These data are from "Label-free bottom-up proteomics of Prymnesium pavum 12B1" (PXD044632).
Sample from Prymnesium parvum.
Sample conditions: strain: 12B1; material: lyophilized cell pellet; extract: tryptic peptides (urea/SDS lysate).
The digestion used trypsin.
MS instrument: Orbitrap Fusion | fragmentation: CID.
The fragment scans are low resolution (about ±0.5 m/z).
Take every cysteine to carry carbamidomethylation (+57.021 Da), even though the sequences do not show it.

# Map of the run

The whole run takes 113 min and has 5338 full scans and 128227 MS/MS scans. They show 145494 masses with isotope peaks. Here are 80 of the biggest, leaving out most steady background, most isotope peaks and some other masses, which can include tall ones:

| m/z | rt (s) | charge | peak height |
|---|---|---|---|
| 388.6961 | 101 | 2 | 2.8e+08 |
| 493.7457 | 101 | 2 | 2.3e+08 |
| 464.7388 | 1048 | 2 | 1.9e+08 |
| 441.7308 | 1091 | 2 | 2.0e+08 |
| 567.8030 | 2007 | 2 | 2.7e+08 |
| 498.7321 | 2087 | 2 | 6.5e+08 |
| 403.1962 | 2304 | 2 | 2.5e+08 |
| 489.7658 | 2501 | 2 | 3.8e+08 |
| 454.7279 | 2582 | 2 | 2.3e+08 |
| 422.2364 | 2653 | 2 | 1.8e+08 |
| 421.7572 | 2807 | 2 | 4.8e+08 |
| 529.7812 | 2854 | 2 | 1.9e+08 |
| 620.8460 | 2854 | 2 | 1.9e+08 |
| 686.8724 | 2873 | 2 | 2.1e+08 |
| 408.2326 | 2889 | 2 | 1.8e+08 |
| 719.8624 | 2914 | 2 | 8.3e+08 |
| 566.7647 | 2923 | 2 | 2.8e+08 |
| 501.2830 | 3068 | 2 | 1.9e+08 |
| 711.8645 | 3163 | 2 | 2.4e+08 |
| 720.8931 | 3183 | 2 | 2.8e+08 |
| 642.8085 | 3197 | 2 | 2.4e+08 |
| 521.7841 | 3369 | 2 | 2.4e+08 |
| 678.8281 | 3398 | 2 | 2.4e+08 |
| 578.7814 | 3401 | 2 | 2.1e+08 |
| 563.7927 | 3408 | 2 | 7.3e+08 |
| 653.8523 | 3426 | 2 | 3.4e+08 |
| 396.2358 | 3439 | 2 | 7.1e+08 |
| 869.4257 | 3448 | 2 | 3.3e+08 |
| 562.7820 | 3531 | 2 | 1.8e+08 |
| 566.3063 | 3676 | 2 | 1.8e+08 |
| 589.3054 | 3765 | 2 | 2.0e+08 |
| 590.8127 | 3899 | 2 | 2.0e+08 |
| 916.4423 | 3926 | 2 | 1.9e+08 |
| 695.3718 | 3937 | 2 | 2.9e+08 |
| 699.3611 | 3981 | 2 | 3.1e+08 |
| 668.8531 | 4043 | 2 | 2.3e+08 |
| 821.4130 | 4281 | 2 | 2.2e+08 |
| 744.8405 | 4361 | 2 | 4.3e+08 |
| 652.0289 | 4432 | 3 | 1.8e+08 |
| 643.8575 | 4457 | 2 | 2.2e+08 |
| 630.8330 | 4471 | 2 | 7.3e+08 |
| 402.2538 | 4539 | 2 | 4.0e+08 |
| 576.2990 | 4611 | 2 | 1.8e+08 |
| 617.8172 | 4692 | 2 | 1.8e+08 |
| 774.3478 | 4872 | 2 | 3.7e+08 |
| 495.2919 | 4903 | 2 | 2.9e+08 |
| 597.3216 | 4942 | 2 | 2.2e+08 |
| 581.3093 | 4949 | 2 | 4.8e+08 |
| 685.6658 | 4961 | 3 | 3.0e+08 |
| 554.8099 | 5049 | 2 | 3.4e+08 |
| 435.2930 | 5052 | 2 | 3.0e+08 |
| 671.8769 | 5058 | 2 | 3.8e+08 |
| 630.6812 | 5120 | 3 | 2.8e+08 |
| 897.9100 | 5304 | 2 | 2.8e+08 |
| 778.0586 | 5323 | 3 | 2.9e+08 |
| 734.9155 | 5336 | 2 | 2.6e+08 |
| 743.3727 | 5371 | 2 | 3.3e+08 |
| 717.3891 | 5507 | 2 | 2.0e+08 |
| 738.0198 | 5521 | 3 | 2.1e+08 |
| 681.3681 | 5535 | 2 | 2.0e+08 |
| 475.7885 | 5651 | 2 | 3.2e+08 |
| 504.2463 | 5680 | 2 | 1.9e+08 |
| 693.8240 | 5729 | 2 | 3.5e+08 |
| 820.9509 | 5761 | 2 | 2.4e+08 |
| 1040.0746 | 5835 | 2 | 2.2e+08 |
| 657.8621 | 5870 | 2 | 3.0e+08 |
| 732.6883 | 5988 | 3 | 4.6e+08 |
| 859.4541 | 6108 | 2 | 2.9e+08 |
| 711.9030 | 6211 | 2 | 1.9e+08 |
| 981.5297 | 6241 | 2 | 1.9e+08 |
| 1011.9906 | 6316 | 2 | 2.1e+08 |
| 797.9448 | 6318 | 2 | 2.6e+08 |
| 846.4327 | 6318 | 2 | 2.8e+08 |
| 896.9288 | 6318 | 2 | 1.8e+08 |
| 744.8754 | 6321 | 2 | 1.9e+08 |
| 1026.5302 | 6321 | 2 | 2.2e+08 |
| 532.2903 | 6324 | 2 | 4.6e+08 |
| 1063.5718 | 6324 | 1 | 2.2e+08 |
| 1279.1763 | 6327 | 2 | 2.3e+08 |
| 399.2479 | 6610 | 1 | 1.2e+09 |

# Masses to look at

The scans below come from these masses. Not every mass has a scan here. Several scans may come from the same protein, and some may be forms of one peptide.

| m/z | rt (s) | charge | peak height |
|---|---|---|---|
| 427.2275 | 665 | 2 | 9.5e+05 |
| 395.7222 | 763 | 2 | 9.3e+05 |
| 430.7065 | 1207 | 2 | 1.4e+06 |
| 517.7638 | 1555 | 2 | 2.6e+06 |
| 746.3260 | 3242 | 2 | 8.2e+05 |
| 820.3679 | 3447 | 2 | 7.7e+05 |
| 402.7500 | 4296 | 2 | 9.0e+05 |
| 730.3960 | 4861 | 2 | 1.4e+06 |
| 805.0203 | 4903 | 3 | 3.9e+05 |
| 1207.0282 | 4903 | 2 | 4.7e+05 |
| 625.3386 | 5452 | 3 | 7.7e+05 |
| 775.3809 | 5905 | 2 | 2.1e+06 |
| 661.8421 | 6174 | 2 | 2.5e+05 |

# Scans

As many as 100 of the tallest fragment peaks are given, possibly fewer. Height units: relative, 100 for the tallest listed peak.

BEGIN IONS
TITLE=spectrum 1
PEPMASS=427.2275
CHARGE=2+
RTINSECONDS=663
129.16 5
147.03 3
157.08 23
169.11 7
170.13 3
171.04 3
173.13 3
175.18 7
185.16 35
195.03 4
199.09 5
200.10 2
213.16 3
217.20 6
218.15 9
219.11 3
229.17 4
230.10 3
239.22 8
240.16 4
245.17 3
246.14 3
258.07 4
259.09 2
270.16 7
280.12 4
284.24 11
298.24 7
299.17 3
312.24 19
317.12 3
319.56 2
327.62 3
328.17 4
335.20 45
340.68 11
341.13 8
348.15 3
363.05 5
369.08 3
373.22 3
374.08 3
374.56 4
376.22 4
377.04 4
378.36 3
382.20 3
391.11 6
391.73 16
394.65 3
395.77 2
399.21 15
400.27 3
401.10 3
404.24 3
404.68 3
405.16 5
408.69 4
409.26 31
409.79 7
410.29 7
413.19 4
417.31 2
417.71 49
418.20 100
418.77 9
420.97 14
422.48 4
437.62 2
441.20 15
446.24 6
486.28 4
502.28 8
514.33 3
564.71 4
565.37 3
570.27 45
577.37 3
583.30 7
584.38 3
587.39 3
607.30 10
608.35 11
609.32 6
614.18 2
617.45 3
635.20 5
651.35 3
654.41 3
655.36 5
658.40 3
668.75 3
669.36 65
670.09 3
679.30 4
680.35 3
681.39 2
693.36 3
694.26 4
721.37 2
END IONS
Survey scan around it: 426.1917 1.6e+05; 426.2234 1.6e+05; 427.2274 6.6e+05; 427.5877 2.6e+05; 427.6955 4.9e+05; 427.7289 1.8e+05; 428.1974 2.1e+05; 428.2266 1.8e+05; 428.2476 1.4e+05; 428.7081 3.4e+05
Assignments:
| m/z | ion |
|---|---|
| 175.18 | y1 |
| 312.24 | y2 |
| 441.20 | y3 |
| 570.27 | y4 |
| 669.36 | y5 |
| 335.20 | y5^2+ |
| 391.73 | y6^2+ |
| 185.16 | b2 |
| 284.24 | b3 |
| 413.19 | b4 |
| 679.30 | b6 |
| 157.08 | a2 or y1-H2O |
| 418.20 | prec-H2O^2+ |
Suggested sequence: ALVEEHR (secure)

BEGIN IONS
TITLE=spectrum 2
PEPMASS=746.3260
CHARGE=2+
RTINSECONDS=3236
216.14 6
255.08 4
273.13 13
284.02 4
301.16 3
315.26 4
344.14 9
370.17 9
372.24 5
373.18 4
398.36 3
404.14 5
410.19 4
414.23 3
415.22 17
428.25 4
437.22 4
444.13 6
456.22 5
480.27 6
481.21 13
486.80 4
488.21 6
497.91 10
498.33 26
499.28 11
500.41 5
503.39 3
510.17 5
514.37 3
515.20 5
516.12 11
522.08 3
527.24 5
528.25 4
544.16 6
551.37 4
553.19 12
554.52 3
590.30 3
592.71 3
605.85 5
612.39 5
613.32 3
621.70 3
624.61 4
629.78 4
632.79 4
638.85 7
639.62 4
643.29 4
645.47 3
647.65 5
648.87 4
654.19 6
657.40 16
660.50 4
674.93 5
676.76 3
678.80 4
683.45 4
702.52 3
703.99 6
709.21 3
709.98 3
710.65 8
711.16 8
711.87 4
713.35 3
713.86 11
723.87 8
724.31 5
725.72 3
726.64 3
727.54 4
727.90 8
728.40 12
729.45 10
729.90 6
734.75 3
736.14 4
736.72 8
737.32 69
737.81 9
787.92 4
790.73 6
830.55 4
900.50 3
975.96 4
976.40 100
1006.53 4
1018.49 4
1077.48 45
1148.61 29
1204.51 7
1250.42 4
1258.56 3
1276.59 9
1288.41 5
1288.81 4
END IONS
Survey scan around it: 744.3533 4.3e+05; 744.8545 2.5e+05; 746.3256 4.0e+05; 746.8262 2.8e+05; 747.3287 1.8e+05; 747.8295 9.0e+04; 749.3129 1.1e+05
Assignments:
| m/z | ion |
|---|---|
| 404.14 | y4 |
| 590.30 | y5 |
| 976.40 | y8 |
| 1077.48 | y9 |
| 1148.61 | y10 |
| 1276.59 | y12 |
| 216.14 | b2 |
| 273.13 | b3 |
| 344.14 | b4 |
| 415.22 | b5 |
| 516.12 | b6 |
| 613.32 | b7 |
| 315.26 | y3-H2O |
| 1258.56 | y12-H2O |
| 255.08 | b3-H2O |
| 498.33 | b6-H2O |
| 724.31 | b8-H2O |
| 488.21 | a6 |
| 737.32 | prec-H2O^2+ |
Suggested sequence: NTGAATPECWAEGK (secure)

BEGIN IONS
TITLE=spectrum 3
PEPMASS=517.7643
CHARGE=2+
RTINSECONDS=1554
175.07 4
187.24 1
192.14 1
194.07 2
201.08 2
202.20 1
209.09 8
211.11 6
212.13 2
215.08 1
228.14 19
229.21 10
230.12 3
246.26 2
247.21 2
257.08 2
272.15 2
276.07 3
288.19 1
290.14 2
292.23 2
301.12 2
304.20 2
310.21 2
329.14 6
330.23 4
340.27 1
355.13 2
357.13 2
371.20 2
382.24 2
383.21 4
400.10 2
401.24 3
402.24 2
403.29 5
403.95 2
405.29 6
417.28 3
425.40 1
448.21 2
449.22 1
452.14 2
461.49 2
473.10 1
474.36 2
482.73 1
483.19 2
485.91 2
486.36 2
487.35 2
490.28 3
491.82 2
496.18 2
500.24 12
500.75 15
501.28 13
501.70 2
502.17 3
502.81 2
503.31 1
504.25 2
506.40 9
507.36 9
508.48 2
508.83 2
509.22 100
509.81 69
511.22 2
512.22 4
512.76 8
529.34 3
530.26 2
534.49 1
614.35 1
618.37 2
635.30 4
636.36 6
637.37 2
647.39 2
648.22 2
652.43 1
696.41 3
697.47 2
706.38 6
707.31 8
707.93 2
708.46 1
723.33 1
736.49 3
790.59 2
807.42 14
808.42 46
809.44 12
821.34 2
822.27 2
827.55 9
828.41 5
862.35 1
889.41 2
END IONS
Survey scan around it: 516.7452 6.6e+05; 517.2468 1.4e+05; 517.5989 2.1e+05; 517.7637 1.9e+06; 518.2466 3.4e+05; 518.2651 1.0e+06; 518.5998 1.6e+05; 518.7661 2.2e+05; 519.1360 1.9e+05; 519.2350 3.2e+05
Assignments:
| m/z | ion |
|---|---|
| 175.07 | y1 |
| 506.40 | y4 |
| 635.30 | y5 |
| 706.38 | y6 |
| 807.42 | y7 |
| 228.14 | b2 |
| 329.14 | b3 |
| 529.34 | b5 |
| 211.11 | b2-NH3 |
| 382.24 | b4-H2O |
| 383.21 | b4-NH3 |
| 512.22 | b5-NH3 |
| 501.28 | a5 |
| 530.26 | b5 M+1 |
Suggested sequence: VQTAEPAYR (secure)

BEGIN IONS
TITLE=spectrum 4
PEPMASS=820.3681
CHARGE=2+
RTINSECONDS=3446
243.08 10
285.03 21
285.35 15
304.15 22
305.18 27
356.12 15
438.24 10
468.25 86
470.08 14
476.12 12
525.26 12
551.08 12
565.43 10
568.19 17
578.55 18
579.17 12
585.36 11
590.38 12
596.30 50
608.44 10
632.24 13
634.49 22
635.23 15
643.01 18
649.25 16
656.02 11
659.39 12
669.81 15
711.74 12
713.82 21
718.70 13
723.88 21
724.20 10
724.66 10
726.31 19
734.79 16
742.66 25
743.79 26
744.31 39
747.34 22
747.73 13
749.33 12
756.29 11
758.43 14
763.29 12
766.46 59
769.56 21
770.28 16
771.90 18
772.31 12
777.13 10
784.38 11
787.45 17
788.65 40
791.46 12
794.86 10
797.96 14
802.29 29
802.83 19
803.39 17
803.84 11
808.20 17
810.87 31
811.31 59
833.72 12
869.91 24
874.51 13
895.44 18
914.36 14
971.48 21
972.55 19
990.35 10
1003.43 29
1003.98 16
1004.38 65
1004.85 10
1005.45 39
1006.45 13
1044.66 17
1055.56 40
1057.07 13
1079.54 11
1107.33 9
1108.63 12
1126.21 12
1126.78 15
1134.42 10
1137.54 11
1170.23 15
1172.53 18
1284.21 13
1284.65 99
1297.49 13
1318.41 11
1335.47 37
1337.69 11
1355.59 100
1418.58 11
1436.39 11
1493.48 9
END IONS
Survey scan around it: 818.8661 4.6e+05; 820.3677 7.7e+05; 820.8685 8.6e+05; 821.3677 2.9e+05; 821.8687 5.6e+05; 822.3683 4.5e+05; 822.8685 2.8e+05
Assignments:
| m/z | ion |
|---|---|
| 305.18 | y3 |
| 468.25 | y4 |
| 596.30 | y5 |
| 766.46 | y7 |
| 895.44 | y8 |
| 1055.56 | y9 |
| 1284.65 | y11 |
| 643.01 | y11^2+ |
| 1355.59 | y12 |
| 285.03 | b3 |
| 356.12 | b4 |
| 585.36 | b6 |
| 1172.53 | b11 |
| 1335.47 | b12 |
| 568.19 | b6-NH3 |
| 914.36 | b9-NH3 |
| 1418.58 | b13-H2O |
| 811.31 | prec-H2O^2+ |
Suggested sequence: NGLANDCEGLQYTGK (secure)

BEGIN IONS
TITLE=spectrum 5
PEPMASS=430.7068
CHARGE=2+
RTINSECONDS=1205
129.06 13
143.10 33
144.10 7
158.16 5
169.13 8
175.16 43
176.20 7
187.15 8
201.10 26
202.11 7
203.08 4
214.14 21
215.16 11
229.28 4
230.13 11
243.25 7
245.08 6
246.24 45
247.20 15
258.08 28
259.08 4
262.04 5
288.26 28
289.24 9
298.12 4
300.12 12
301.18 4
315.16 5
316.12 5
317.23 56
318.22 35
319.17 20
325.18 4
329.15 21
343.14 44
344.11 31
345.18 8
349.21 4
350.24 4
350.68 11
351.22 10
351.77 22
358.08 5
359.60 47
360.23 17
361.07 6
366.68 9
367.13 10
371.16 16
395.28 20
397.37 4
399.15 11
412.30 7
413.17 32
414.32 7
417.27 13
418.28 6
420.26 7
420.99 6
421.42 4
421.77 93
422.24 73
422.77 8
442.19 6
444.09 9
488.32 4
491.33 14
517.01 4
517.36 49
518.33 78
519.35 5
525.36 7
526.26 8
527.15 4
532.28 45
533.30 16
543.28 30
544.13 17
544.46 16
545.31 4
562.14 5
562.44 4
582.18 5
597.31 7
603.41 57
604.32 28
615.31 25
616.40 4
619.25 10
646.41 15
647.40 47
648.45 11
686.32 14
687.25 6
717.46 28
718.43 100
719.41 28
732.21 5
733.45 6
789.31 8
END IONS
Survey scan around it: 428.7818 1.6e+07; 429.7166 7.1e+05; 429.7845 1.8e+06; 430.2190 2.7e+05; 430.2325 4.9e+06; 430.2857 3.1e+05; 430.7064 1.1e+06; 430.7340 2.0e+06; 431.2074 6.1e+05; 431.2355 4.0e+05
Assignments:
| m/z | ion |
|---|---|
| 175.16 | y1 |
| 288.26 | y2 |
| 417.27 | y3 |
| 532.28 | y4 |
| 603.41 | y5 |
| 366.68 | y6^2+ |
| 789.31 | y7 |
| 395.28 | y7^2+ |
| 129.06 | b2 |
| 258.08 | b3 |
| 329.15 | b4 |
| 686.32 | b7 |
| 158.16 | y1-NH3 |
| 230.13 | a3 |
| 421.77 | prec-H2O^2+ |
| 533.30 | y4 M+1 |
| 604.32 | y5 M+1 |
| 687.25 | b7 M+1 |
Suggested sequence: AGEADELR (secure)

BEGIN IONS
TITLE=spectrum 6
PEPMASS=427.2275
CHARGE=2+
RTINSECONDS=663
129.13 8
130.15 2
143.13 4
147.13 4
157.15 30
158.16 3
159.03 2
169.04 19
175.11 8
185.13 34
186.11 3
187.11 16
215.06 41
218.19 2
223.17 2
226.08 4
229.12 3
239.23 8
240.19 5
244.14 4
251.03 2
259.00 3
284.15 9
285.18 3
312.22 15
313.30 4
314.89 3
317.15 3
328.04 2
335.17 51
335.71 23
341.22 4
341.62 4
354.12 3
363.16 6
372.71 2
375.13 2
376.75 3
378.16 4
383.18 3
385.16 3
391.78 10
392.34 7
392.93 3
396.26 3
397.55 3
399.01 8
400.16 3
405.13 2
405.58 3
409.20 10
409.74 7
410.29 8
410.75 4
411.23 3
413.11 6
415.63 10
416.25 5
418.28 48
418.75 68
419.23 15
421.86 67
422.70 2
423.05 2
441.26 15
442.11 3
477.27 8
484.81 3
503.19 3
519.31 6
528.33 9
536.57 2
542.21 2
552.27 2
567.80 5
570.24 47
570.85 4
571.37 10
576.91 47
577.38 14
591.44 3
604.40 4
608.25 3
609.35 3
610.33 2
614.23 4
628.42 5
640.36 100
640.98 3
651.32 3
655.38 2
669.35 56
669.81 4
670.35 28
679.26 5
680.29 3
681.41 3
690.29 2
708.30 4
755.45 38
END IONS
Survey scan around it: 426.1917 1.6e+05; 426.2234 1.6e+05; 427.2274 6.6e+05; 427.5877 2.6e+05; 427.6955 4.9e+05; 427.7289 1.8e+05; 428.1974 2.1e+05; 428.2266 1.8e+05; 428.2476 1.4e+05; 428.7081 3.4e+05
Same precursor as scan 1 and at about the same time. Shared peaks include that scan's b6, y1, y2, y3, y4, y5, y5^2+ and y6^2+.
Assignments:
| m/z | ion |
|---|---|
| 175.11 | y1 |
| 312.22 | y2 |
| 441.26 | y3 |
| 570.24 | y4 |
| 669.35 | y5 |
| 335.17 | y5^2+ |
| 391.78 | y6^2+ |
| 185.13 | b2 |
| 284.15 | b3 |
| 542.21 | b5 |
| 679.26 | b6 |
| 552.27 | y4-H2O |
| 157.15 | a2 |
| 418.28 | prec-H2O^2+ |
| 442.11 | y3 M+1 |
| 680.29 | b6 M+1 |
Suggested sequence: ALVEEHR (secure)

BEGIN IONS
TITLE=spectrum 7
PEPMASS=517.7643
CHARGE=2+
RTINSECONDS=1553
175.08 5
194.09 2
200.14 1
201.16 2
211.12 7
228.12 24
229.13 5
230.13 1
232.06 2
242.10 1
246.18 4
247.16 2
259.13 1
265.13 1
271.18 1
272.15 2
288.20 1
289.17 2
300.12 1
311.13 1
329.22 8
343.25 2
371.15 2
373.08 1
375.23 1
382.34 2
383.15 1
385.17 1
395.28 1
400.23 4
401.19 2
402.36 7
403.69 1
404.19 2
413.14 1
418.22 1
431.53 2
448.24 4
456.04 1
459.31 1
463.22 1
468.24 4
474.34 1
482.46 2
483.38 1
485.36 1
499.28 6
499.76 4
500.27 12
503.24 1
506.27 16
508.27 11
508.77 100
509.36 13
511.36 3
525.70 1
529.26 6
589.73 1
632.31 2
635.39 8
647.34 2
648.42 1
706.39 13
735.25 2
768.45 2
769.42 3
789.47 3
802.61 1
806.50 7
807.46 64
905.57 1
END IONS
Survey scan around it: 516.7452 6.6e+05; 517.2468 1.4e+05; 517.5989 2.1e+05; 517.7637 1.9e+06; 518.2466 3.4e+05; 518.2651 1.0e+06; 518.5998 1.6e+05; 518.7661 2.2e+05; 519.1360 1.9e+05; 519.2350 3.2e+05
Same precursor as scan 3 and at about the same time. Shared peaks include that scan's b2, b3, b5, y1, y4, y5, y6 and y7.
Assignments:
| m/z | ion |
|---|---|
| 175.08 | y1 |
| 506.27 | y4 |
| 635.39 | y5 |
| 706.39 | y6 |
| 807.46 | y7 |
| 468.24 | y8^2+ |
| 228.12 | b2 |
| 329.22 | b3 |
| 400.23 | b4 |
| 529.26 | b5 |
| 789.47 | y7-H2O |
| 211.12 | b2-NH3 |
| 382.34 | b4-H2O |
| 511.36 | b5-H2O |
| 508.77 | prec-H2O^2+ |
Suggested sequence: VQTAEPAYR (secure)

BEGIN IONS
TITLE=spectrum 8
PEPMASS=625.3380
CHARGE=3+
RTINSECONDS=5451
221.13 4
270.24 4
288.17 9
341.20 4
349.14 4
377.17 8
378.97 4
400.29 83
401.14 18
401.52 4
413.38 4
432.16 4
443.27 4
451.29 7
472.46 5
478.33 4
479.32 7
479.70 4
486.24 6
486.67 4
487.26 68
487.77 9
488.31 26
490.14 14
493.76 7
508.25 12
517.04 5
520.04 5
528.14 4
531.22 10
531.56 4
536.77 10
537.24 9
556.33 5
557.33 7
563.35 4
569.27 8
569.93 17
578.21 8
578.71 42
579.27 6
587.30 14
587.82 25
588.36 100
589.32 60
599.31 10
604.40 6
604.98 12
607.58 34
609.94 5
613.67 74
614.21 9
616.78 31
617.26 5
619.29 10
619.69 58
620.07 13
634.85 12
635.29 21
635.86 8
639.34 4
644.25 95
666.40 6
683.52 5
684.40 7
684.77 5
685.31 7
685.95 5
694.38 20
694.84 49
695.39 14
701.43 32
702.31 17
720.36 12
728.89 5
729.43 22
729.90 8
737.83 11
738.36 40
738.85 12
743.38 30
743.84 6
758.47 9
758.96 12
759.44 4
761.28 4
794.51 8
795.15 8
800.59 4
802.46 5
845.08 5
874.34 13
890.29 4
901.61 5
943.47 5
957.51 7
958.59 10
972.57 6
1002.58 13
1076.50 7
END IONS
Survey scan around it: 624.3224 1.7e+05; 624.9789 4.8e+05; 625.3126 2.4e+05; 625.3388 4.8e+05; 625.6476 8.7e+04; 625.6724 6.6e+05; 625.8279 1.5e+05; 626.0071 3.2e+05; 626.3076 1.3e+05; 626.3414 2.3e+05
Assignments:
| m/z | ion |
|---|---|
| 400.29 | y4 |
| 487.26 | y5 |
| 588.36 | y6 |
| 701.43 | y7 |
| 802.46 | y8 |
| 487.77 | y10^2+ |
| 599.31 | b5 |
| 536.77 | b10^2+ |
| 587.30 | b11^2+ |
| 644.25 | b12^2+ |
| 694.38 | b13^2+ |
| 738.36 | b14^2+ |
| 684.40 | y7-NH3 |
| 634.85 | b12-H2O^2+ |
| 619.69 | prec-H2O^3+ |
| 401.14 | y4 M+1 |
| 702.31 | y7 M+1 |
Suggested sequence: SRLELPGFATTLTSPAGR (secure)

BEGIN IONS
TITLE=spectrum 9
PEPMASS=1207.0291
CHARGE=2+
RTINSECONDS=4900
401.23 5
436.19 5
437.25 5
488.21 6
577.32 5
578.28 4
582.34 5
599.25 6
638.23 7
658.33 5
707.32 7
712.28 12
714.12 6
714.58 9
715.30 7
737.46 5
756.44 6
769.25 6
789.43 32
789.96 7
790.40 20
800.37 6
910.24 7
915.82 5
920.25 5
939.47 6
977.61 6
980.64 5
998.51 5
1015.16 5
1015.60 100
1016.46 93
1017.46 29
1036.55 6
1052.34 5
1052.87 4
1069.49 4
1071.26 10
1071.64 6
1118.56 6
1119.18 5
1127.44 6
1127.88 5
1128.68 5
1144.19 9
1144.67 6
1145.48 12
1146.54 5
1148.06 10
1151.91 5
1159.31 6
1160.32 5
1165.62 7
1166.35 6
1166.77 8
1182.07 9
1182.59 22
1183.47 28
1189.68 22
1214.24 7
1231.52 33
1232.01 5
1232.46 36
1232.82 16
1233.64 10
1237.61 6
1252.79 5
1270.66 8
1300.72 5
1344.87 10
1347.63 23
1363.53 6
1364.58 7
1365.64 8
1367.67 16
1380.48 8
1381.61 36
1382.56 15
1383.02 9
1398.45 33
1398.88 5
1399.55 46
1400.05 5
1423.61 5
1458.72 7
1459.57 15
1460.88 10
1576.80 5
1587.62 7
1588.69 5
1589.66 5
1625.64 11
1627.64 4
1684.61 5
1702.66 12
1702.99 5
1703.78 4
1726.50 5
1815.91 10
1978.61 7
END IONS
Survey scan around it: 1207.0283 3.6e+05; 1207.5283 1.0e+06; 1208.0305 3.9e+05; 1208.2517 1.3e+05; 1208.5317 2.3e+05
Assignments:
| m/z | ion |
|---|---|
| 577.32 | y5 |
| 789.43 | y7 |
| 1015.60 | y9 |
| 1144.67 | y10 |
| 1231.52 | y11 |
| 1344.87 | y12 |
| 1458.72 | y13 |
| 1587.62 | y14 |
| 1071.26 | y18^2+ |
| 436.19 | b4 |
| 599.25 | b5 |
| 712.28 | b6 |
| 1069.49 | b9 |
| 1182.59 | b10 |
| 1398.45 | b12 |
| 998.51 | y9-NH3 |
| 1127.44 | y10-NH3 |
| 582.34 | b5-NH3 |
| 1052.34 | b9-NH3 |
| 1165.62 | b10-NH3 |
| 1380.48 | b12-H2O |
| 1381.61 | b12-NH3 |
| 1382.56 | b12-NH3 M+1 |
| 1588.69 | y14 M+1 |
Suggested sequence: SGQYYLNENISEPEPDSSPMR (secure)

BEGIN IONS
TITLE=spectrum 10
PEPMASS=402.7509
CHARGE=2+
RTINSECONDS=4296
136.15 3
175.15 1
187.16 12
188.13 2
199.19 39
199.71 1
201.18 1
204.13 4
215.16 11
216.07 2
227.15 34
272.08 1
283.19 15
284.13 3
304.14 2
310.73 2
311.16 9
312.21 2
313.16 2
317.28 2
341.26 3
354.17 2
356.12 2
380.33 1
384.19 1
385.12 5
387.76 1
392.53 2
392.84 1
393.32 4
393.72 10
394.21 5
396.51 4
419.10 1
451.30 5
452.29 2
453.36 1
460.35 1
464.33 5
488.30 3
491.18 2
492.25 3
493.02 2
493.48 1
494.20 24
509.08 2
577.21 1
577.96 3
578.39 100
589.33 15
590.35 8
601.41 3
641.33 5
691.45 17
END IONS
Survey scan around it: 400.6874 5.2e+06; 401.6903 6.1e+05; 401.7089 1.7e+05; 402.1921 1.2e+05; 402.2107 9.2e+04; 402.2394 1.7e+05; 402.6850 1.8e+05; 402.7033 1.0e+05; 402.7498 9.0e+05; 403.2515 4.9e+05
Assignments:
| m/z | ion |
|---|---|
| 204.13 | y2 |
| 317.28 | y3 |
| 464.33 | y4 |
| 578.39 | y5 |
| 691.45 | y6 |
| 227.15 | b2 |
| 341.26 | b3 |
| 488.30 | b4 |
| 601.41 | b5 |
| 187.16 | y2-NH3 |
| 641.33 | b6-NH3 |
| 199.19 | a2 |
| 393.72 | prec-H2O^2+ |
Suggested sequence: ILNFIGK (secure)

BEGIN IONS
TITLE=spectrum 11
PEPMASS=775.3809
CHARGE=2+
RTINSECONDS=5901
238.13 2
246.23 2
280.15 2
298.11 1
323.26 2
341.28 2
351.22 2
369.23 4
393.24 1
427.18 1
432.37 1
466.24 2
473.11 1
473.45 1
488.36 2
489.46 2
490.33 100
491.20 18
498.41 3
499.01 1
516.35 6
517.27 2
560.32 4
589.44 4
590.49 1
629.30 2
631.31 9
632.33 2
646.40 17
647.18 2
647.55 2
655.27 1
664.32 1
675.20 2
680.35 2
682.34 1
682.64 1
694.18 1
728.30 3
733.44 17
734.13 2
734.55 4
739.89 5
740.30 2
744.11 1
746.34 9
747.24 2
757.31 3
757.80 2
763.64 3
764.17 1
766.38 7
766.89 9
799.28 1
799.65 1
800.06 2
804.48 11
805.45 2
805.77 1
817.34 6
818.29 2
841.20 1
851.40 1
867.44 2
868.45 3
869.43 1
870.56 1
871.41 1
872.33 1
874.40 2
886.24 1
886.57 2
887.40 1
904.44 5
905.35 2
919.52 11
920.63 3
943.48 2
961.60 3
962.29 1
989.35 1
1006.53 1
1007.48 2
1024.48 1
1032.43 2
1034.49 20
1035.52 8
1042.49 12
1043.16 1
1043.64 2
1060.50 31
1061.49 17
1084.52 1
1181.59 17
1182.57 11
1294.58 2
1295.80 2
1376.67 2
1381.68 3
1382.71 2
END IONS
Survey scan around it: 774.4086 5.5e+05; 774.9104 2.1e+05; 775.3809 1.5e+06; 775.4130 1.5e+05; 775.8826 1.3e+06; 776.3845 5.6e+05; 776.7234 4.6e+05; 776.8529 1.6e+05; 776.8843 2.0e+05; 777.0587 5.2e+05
Assignments:
| m/z | ion |
|---|---|
| 490.33 | y4 |
| 589.44 | y5 |
| 646.40 | y6 |
| 733.44 | y7 |
| 804.48 | y8 |
| 919.52 | y9 |
| 1034.49 | y10 |
| 1181.59 | y11 |
| 1381.68 | y13 |
| 739.89 | y14^2+ |
| 369.23 | b4 |
| 516.35 | b5 |
| 631.31 | b6 |
| 746.34 | b7 |
| 817.34 | b8 |
| 904.44 | b9 |
| 961.60 | b10 |
| 1060.50 | b11 |
| 498.41 | b5-H2O |
| 728.30 | b7-H2O |
| 886.57 | b9-H2O |
| 1042.49 | b11-H2O |
| 488.36 | a5 |
| 766.38 | prec-H2O^2+ |
| 491.20 | y4 M+1 |
| 517.27 | b5 M+1 |
| 590.49 | y5 M+1 |
| 632.33 | b6 M+1 |
| 747.24 | b7 M+1 |
| 805.45 | y8 M+1 |
| 818.29 | b8 M+1 |
| 887.40 | b9-H2O M+1 |
| 905.35 | b9 M+1 |
| 920.63 | y9 M+1 |
| 1035.52 | y10 M+1 |
| 1061.49 | b11 M+1 |
| 1182.57 | y11 M+1 |
| 1382.71 | y13 M+1 |
Suggested sequence: APSLFDDASGVPFAR (secure)

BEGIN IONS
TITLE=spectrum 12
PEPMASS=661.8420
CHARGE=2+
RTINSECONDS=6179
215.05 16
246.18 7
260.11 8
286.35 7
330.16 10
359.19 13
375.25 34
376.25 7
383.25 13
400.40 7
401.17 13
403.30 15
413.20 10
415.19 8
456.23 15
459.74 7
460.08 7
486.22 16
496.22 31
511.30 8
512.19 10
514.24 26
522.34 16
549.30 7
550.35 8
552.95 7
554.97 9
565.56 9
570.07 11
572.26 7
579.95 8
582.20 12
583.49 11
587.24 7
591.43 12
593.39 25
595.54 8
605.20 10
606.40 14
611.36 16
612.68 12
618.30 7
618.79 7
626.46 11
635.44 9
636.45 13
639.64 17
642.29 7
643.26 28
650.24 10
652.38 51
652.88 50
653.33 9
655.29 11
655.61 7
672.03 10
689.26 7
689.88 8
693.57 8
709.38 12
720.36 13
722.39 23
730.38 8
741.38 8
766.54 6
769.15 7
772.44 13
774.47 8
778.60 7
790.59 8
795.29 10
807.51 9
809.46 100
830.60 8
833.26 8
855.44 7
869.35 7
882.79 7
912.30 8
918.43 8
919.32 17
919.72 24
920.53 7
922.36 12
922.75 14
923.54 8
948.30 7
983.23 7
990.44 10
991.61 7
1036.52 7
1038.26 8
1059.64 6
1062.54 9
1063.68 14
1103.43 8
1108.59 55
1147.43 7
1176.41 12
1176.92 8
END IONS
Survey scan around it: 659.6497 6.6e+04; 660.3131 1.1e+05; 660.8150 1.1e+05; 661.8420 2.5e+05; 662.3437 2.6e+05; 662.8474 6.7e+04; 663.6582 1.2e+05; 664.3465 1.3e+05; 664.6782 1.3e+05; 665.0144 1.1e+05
Assignments:
| m/z | ion |
|---|---|
| 260.11 | y2 |
| 375.25 | y3 |
| 522.34 | y4 |
| 593.39 | y5 |
| 722.39 | y6 |
| 809.46 | y7 |
| 1108.59 | y10 |
| 554.97 | y10^2+ |
| 611.36 | y11^2+ |
| 215.05 | b2 |
| 330.16 | b3 |
| 401.17 | b4 |
| 514.24 | b5 |
| 730.38 | b7 |
| 383.25 | b4-H2O |
| 496.22 | b5-H2O |
| 652.38 | prec-H2O^2+ |
| 376.25 | y3 M+1 |
Suggested sequence: TLDALSEAFDIK (secure)

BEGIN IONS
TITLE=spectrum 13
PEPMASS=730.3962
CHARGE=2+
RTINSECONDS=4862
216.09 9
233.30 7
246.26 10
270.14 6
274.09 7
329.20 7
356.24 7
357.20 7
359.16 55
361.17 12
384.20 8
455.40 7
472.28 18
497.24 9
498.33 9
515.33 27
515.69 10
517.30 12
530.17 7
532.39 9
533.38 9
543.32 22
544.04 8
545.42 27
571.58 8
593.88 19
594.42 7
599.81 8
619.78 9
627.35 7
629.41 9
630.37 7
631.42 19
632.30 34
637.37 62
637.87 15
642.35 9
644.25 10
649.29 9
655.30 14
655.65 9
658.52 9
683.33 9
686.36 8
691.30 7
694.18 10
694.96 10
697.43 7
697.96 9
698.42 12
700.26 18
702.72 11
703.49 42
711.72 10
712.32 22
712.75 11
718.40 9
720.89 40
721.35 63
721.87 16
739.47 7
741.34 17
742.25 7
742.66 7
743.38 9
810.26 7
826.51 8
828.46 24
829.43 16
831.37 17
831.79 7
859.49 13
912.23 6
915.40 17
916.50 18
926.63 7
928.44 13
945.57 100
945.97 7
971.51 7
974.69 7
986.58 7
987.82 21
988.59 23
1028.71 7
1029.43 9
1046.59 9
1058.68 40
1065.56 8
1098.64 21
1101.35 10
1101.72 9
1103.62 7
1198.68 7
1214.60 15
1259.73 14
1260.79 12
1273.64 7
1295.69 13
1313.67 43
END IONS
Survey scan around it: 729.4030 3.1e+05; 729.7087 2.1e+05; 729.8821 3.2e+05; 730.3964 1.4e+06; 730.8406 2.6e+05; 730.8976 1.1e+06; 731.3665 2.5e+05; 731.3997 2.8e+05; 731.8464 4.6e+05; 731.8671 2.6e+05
Assignments:
| m/z | ion |
|---|---|
| 246.26 | y2 |
| 359.16 | y3 |
| 545.42 | y4 |
| 632.30 | y5 |
| 703.49 | y6 |
| 831.37 | y7 |
| 945.57 | y8 |
| 1058.68 | y9 |
| 593.88 | y10^2+ |
| 1273.64 | y11 |
| 637.37 | y11^2+ |
| 274.09 | b3 |
| 515.33 | b5 |
| 629.41 | b6 |
| 828.46 | b8 |
| 915.40 | b9 |
| 1101.72 | b10 |
| 1214.60 | b11 |
| 1313.67 | b12 |
| 686.36 | y6-NH3 |
| 384.20 | b4-H2O |
| 497.24 | b5-H2O |
| 498.33 | b5-NH3 |
| 739.47 | b7-H2O |
| 1295.69 | b12-H2O |
| 721.35 | prec-H2O^2+ |
| 829.43 | b8 M+1 |
Suggested sequence: SVSQINQASWLVK (secure)

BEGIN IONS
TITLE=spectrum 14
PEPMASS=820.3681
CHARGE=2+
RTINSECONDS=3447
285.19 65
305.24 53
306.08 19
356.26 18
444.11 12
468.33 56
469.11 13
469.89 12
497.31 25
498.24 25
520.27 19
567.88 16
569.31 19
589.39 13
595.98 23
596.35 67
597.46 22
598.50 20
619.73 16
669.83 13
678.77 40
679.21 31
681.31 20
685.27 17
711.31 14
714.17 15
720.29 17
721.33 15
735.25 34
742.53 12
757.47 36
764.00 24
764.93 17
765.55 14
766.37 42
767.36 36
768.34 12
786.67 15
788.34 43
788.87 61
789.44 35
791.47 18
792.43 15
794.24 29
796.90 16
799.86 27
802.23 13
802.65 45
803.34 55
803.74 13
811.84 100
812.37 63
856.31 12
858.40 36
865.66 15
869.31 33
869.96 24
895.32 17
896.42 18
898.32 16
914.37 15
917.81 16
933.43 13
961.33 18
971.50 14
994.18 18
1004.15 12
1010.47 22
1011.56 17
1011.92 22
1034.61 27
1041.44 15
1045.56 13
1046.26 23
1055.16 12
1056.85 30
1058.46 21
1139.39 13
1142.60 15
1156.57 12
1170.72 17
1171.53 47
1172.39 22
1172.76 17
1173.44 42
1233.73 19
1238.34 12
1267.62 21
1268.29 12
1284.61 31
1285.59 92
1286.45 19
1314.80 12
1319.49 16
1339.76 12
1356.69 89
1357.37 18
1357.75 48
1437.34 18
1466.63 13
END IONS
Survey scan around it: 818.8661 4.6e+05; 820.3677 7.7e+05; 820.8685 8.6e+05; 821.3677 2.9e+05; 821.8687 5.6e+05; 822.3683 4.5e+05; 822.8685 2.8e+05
Same precursor as scan 4 and at about the same time. The peaks in common include that scan's b3, b4, y3, y4, y5, y7 and y11.
Assignments:
| m/z | ion |
|---|---|
| 305.24 | y3 |
| 468.33 | y4 |
| 596.35 | y5 |
| 766.37 | y7 |
| 1284.61 | y11 |
| 285.19 | b3 |
| 356.26 | b4 |
| 1267.62 | y11-NH3 |
| 856.31 | b8-H2O |
| 914.37 | b9-NH3 |
| 597.46 | y5 M+1 |
Suggested sequence: NGLANDCEGLQYTGK (secure)

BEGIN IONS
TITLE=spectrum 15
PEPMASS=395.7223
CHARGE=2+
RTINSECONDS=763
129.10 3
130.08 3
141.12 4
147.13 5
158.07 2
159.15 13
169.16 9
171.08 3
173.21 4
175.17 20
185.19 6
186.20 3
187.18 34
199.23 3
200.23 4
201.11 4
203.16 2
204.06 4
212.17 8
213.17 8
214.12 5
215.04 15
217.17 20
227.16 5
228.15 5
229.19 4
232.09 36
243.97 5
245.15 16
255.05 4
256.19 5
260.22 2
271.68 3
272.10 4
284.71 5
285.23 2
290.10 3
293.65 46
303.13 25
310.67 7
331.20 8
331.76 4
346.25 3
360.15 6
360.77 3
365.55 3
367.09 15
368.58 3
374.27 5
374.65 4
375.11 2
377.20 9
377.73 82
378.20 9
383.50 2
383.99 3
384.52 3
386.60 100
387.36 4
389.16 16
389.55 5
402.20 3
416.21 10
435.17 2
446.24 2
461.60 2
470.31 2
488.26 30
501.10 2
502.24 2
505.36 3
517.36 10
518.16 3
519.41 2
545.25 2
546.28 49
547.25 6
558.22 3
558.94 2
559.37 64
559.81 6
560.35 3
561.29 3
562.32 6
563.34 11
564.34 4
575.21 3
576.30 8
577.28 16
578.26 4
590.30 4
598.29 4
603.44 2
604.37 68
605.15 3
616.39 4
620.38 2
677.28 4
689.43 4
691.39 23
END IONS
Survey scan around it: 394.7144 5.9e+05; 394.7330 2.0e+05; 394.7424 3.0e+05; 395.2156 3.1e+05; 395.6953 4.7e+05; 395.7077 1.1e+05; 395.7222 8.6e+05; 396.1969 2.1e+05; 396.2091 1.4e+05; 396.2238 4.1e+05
Assignments:
| m/z | ion |
|---|---|
| 175.17 | y1 |
| 303.13 | y2 |
| 416.21 | y3 |
| 517.36 | y4 |
| 604.37 | y5 |
| 691.39 | y6 |
| 187.18 | b2 |
| 488.26 | b5 |
| 616.39 | b6 |
| 285.23 | y2-H2O |
| 169.16 | b2-H2O |
| 256.19 | b3-H2O |
| 470.31 | b5-H2O |
| 598.29 | b6-H2O |
| 159.15 | a2 |
| 386.60 | prec-H2O^2+ |
| 518.16 | y4 M+1 |
Suggested sequence: VSSTLQR (probable)

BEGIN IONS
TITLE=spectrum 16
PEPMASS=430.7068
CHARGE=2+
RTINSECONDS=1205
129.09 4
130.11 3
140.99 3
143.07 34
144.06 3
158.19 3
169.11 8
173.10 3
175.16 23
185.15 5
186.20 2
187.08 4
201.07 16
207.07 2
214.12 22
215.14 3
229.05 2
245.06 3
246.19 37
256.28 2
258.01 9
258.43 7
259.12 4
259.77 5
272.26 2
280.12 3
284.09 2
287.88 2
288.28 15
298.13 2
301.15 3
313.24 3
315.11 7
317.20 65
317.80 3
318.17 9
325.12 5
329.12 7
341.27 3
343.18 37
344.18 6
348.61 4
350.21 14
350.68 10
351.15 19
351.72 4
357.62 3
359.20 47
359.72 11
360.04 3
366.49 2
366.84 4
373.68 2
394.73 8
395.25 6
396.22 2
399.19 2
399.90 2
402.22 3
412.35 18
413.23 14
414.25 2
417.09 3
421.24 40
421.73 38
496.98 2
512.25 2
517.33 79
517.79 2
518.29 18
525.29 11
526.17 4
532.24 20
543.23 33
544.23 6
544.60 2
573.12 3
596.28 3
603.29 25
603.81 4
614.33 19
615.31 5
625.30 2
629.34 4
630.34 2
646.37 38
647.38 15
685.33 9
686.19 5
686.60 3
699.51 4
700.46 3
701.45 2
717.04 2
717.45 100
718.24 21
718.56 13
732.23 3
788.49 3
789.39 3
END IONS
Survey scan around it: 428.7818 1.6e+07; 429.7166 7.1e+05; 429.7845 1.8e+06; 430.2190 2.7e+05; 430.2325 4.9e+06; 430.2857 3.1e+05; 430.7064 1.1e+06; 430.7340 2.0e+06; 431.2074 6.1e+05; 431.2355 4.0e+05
Same precursor as scan 5 and at about the same time. Recurring here: scan 5's b2, b3, b4, y1, y2, y4 and y5.
Assignments:
| m/z | ion |
|---|---|
| 175.16 | y1 |
| 288.28 | y2 |
| 532.24 | y4 |
| 603.29 | y5 |
| 129.09 | b2 |
| 258.01 | b3 |
| 329.12 | b4 |
| 573.12 | b6 |
| 421.24 | prec-H2O^2+ |
Suggested sequence: AGEADELR (probable)

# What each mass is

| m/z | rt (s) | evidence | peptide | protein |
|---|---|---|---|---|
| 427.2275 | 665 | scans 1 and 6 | ALVEEHR | Uncharacterized protein (A0AB34IFI7) |
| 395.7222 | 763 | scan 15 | VSSTLQR | Uncharacterized protein (A0AB34IFI7) |
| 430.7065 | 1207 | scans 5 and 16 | AGEADELR | Uncharacterized protein (A0AB34IFI7) |
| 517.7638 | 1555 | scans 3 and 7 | VQTAEPAYR | Uncharacterized protein (A0AB34IFI7) |
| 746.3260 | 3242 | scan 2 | NTGAATPECWAEGK | Uncharacterized protein (A0AB34IFI7) |
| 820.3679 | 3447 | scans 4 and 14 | NGLANDCEGLQYTGK | Uncharacterized protein (A0AB34IFI7) |
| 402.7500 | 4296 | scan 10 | ILNFIGK | Uncharacterized protein (A0AB34IFI7) |
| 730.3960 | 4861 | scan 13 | SVSQINQASWLVK | Uncharacterized protein (A0AB34IFI7) |
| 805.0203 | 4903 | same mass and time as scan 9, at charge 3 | SGQYYLNENISEPEPDSSPMR | Uncharacterized protein (A0AB34IFI7) |
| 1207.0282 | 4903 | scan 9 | SGQYYLNENISEPEPDSSPMR | Uncharacterized protein (A0AB34IFI7) |
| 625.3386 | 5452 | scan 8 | SRLELPGFATTLTSPAGR | Uncharacterized protein (A0AB34IFI7) |
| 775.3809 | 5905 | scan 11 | APSLFDDASGVPFAR | Uncharacterized protein (A0AB34IFI7) |
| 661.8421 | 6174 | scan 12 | TLDALSEAFDIK | Protein kinase domain-containing protein (A0AB34IFU7) |

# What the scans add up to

- Scans 1, 2, 3, 4, 5, 6, 7, 8, 9, 10, 11, 13, 14, 15 and 16: 11 peptides of Uncharacterized protein (AB1Y20_013583, A0AB34IFI7). These scans cover residues 2870-2887, 2919-2939, 3480-3487, 3785-3793, 3818-3824, 3895-3909, 3985-3998, 4597-4611, 4941-4953, 5248-5254 and 5648-5654 of its 5756 residues.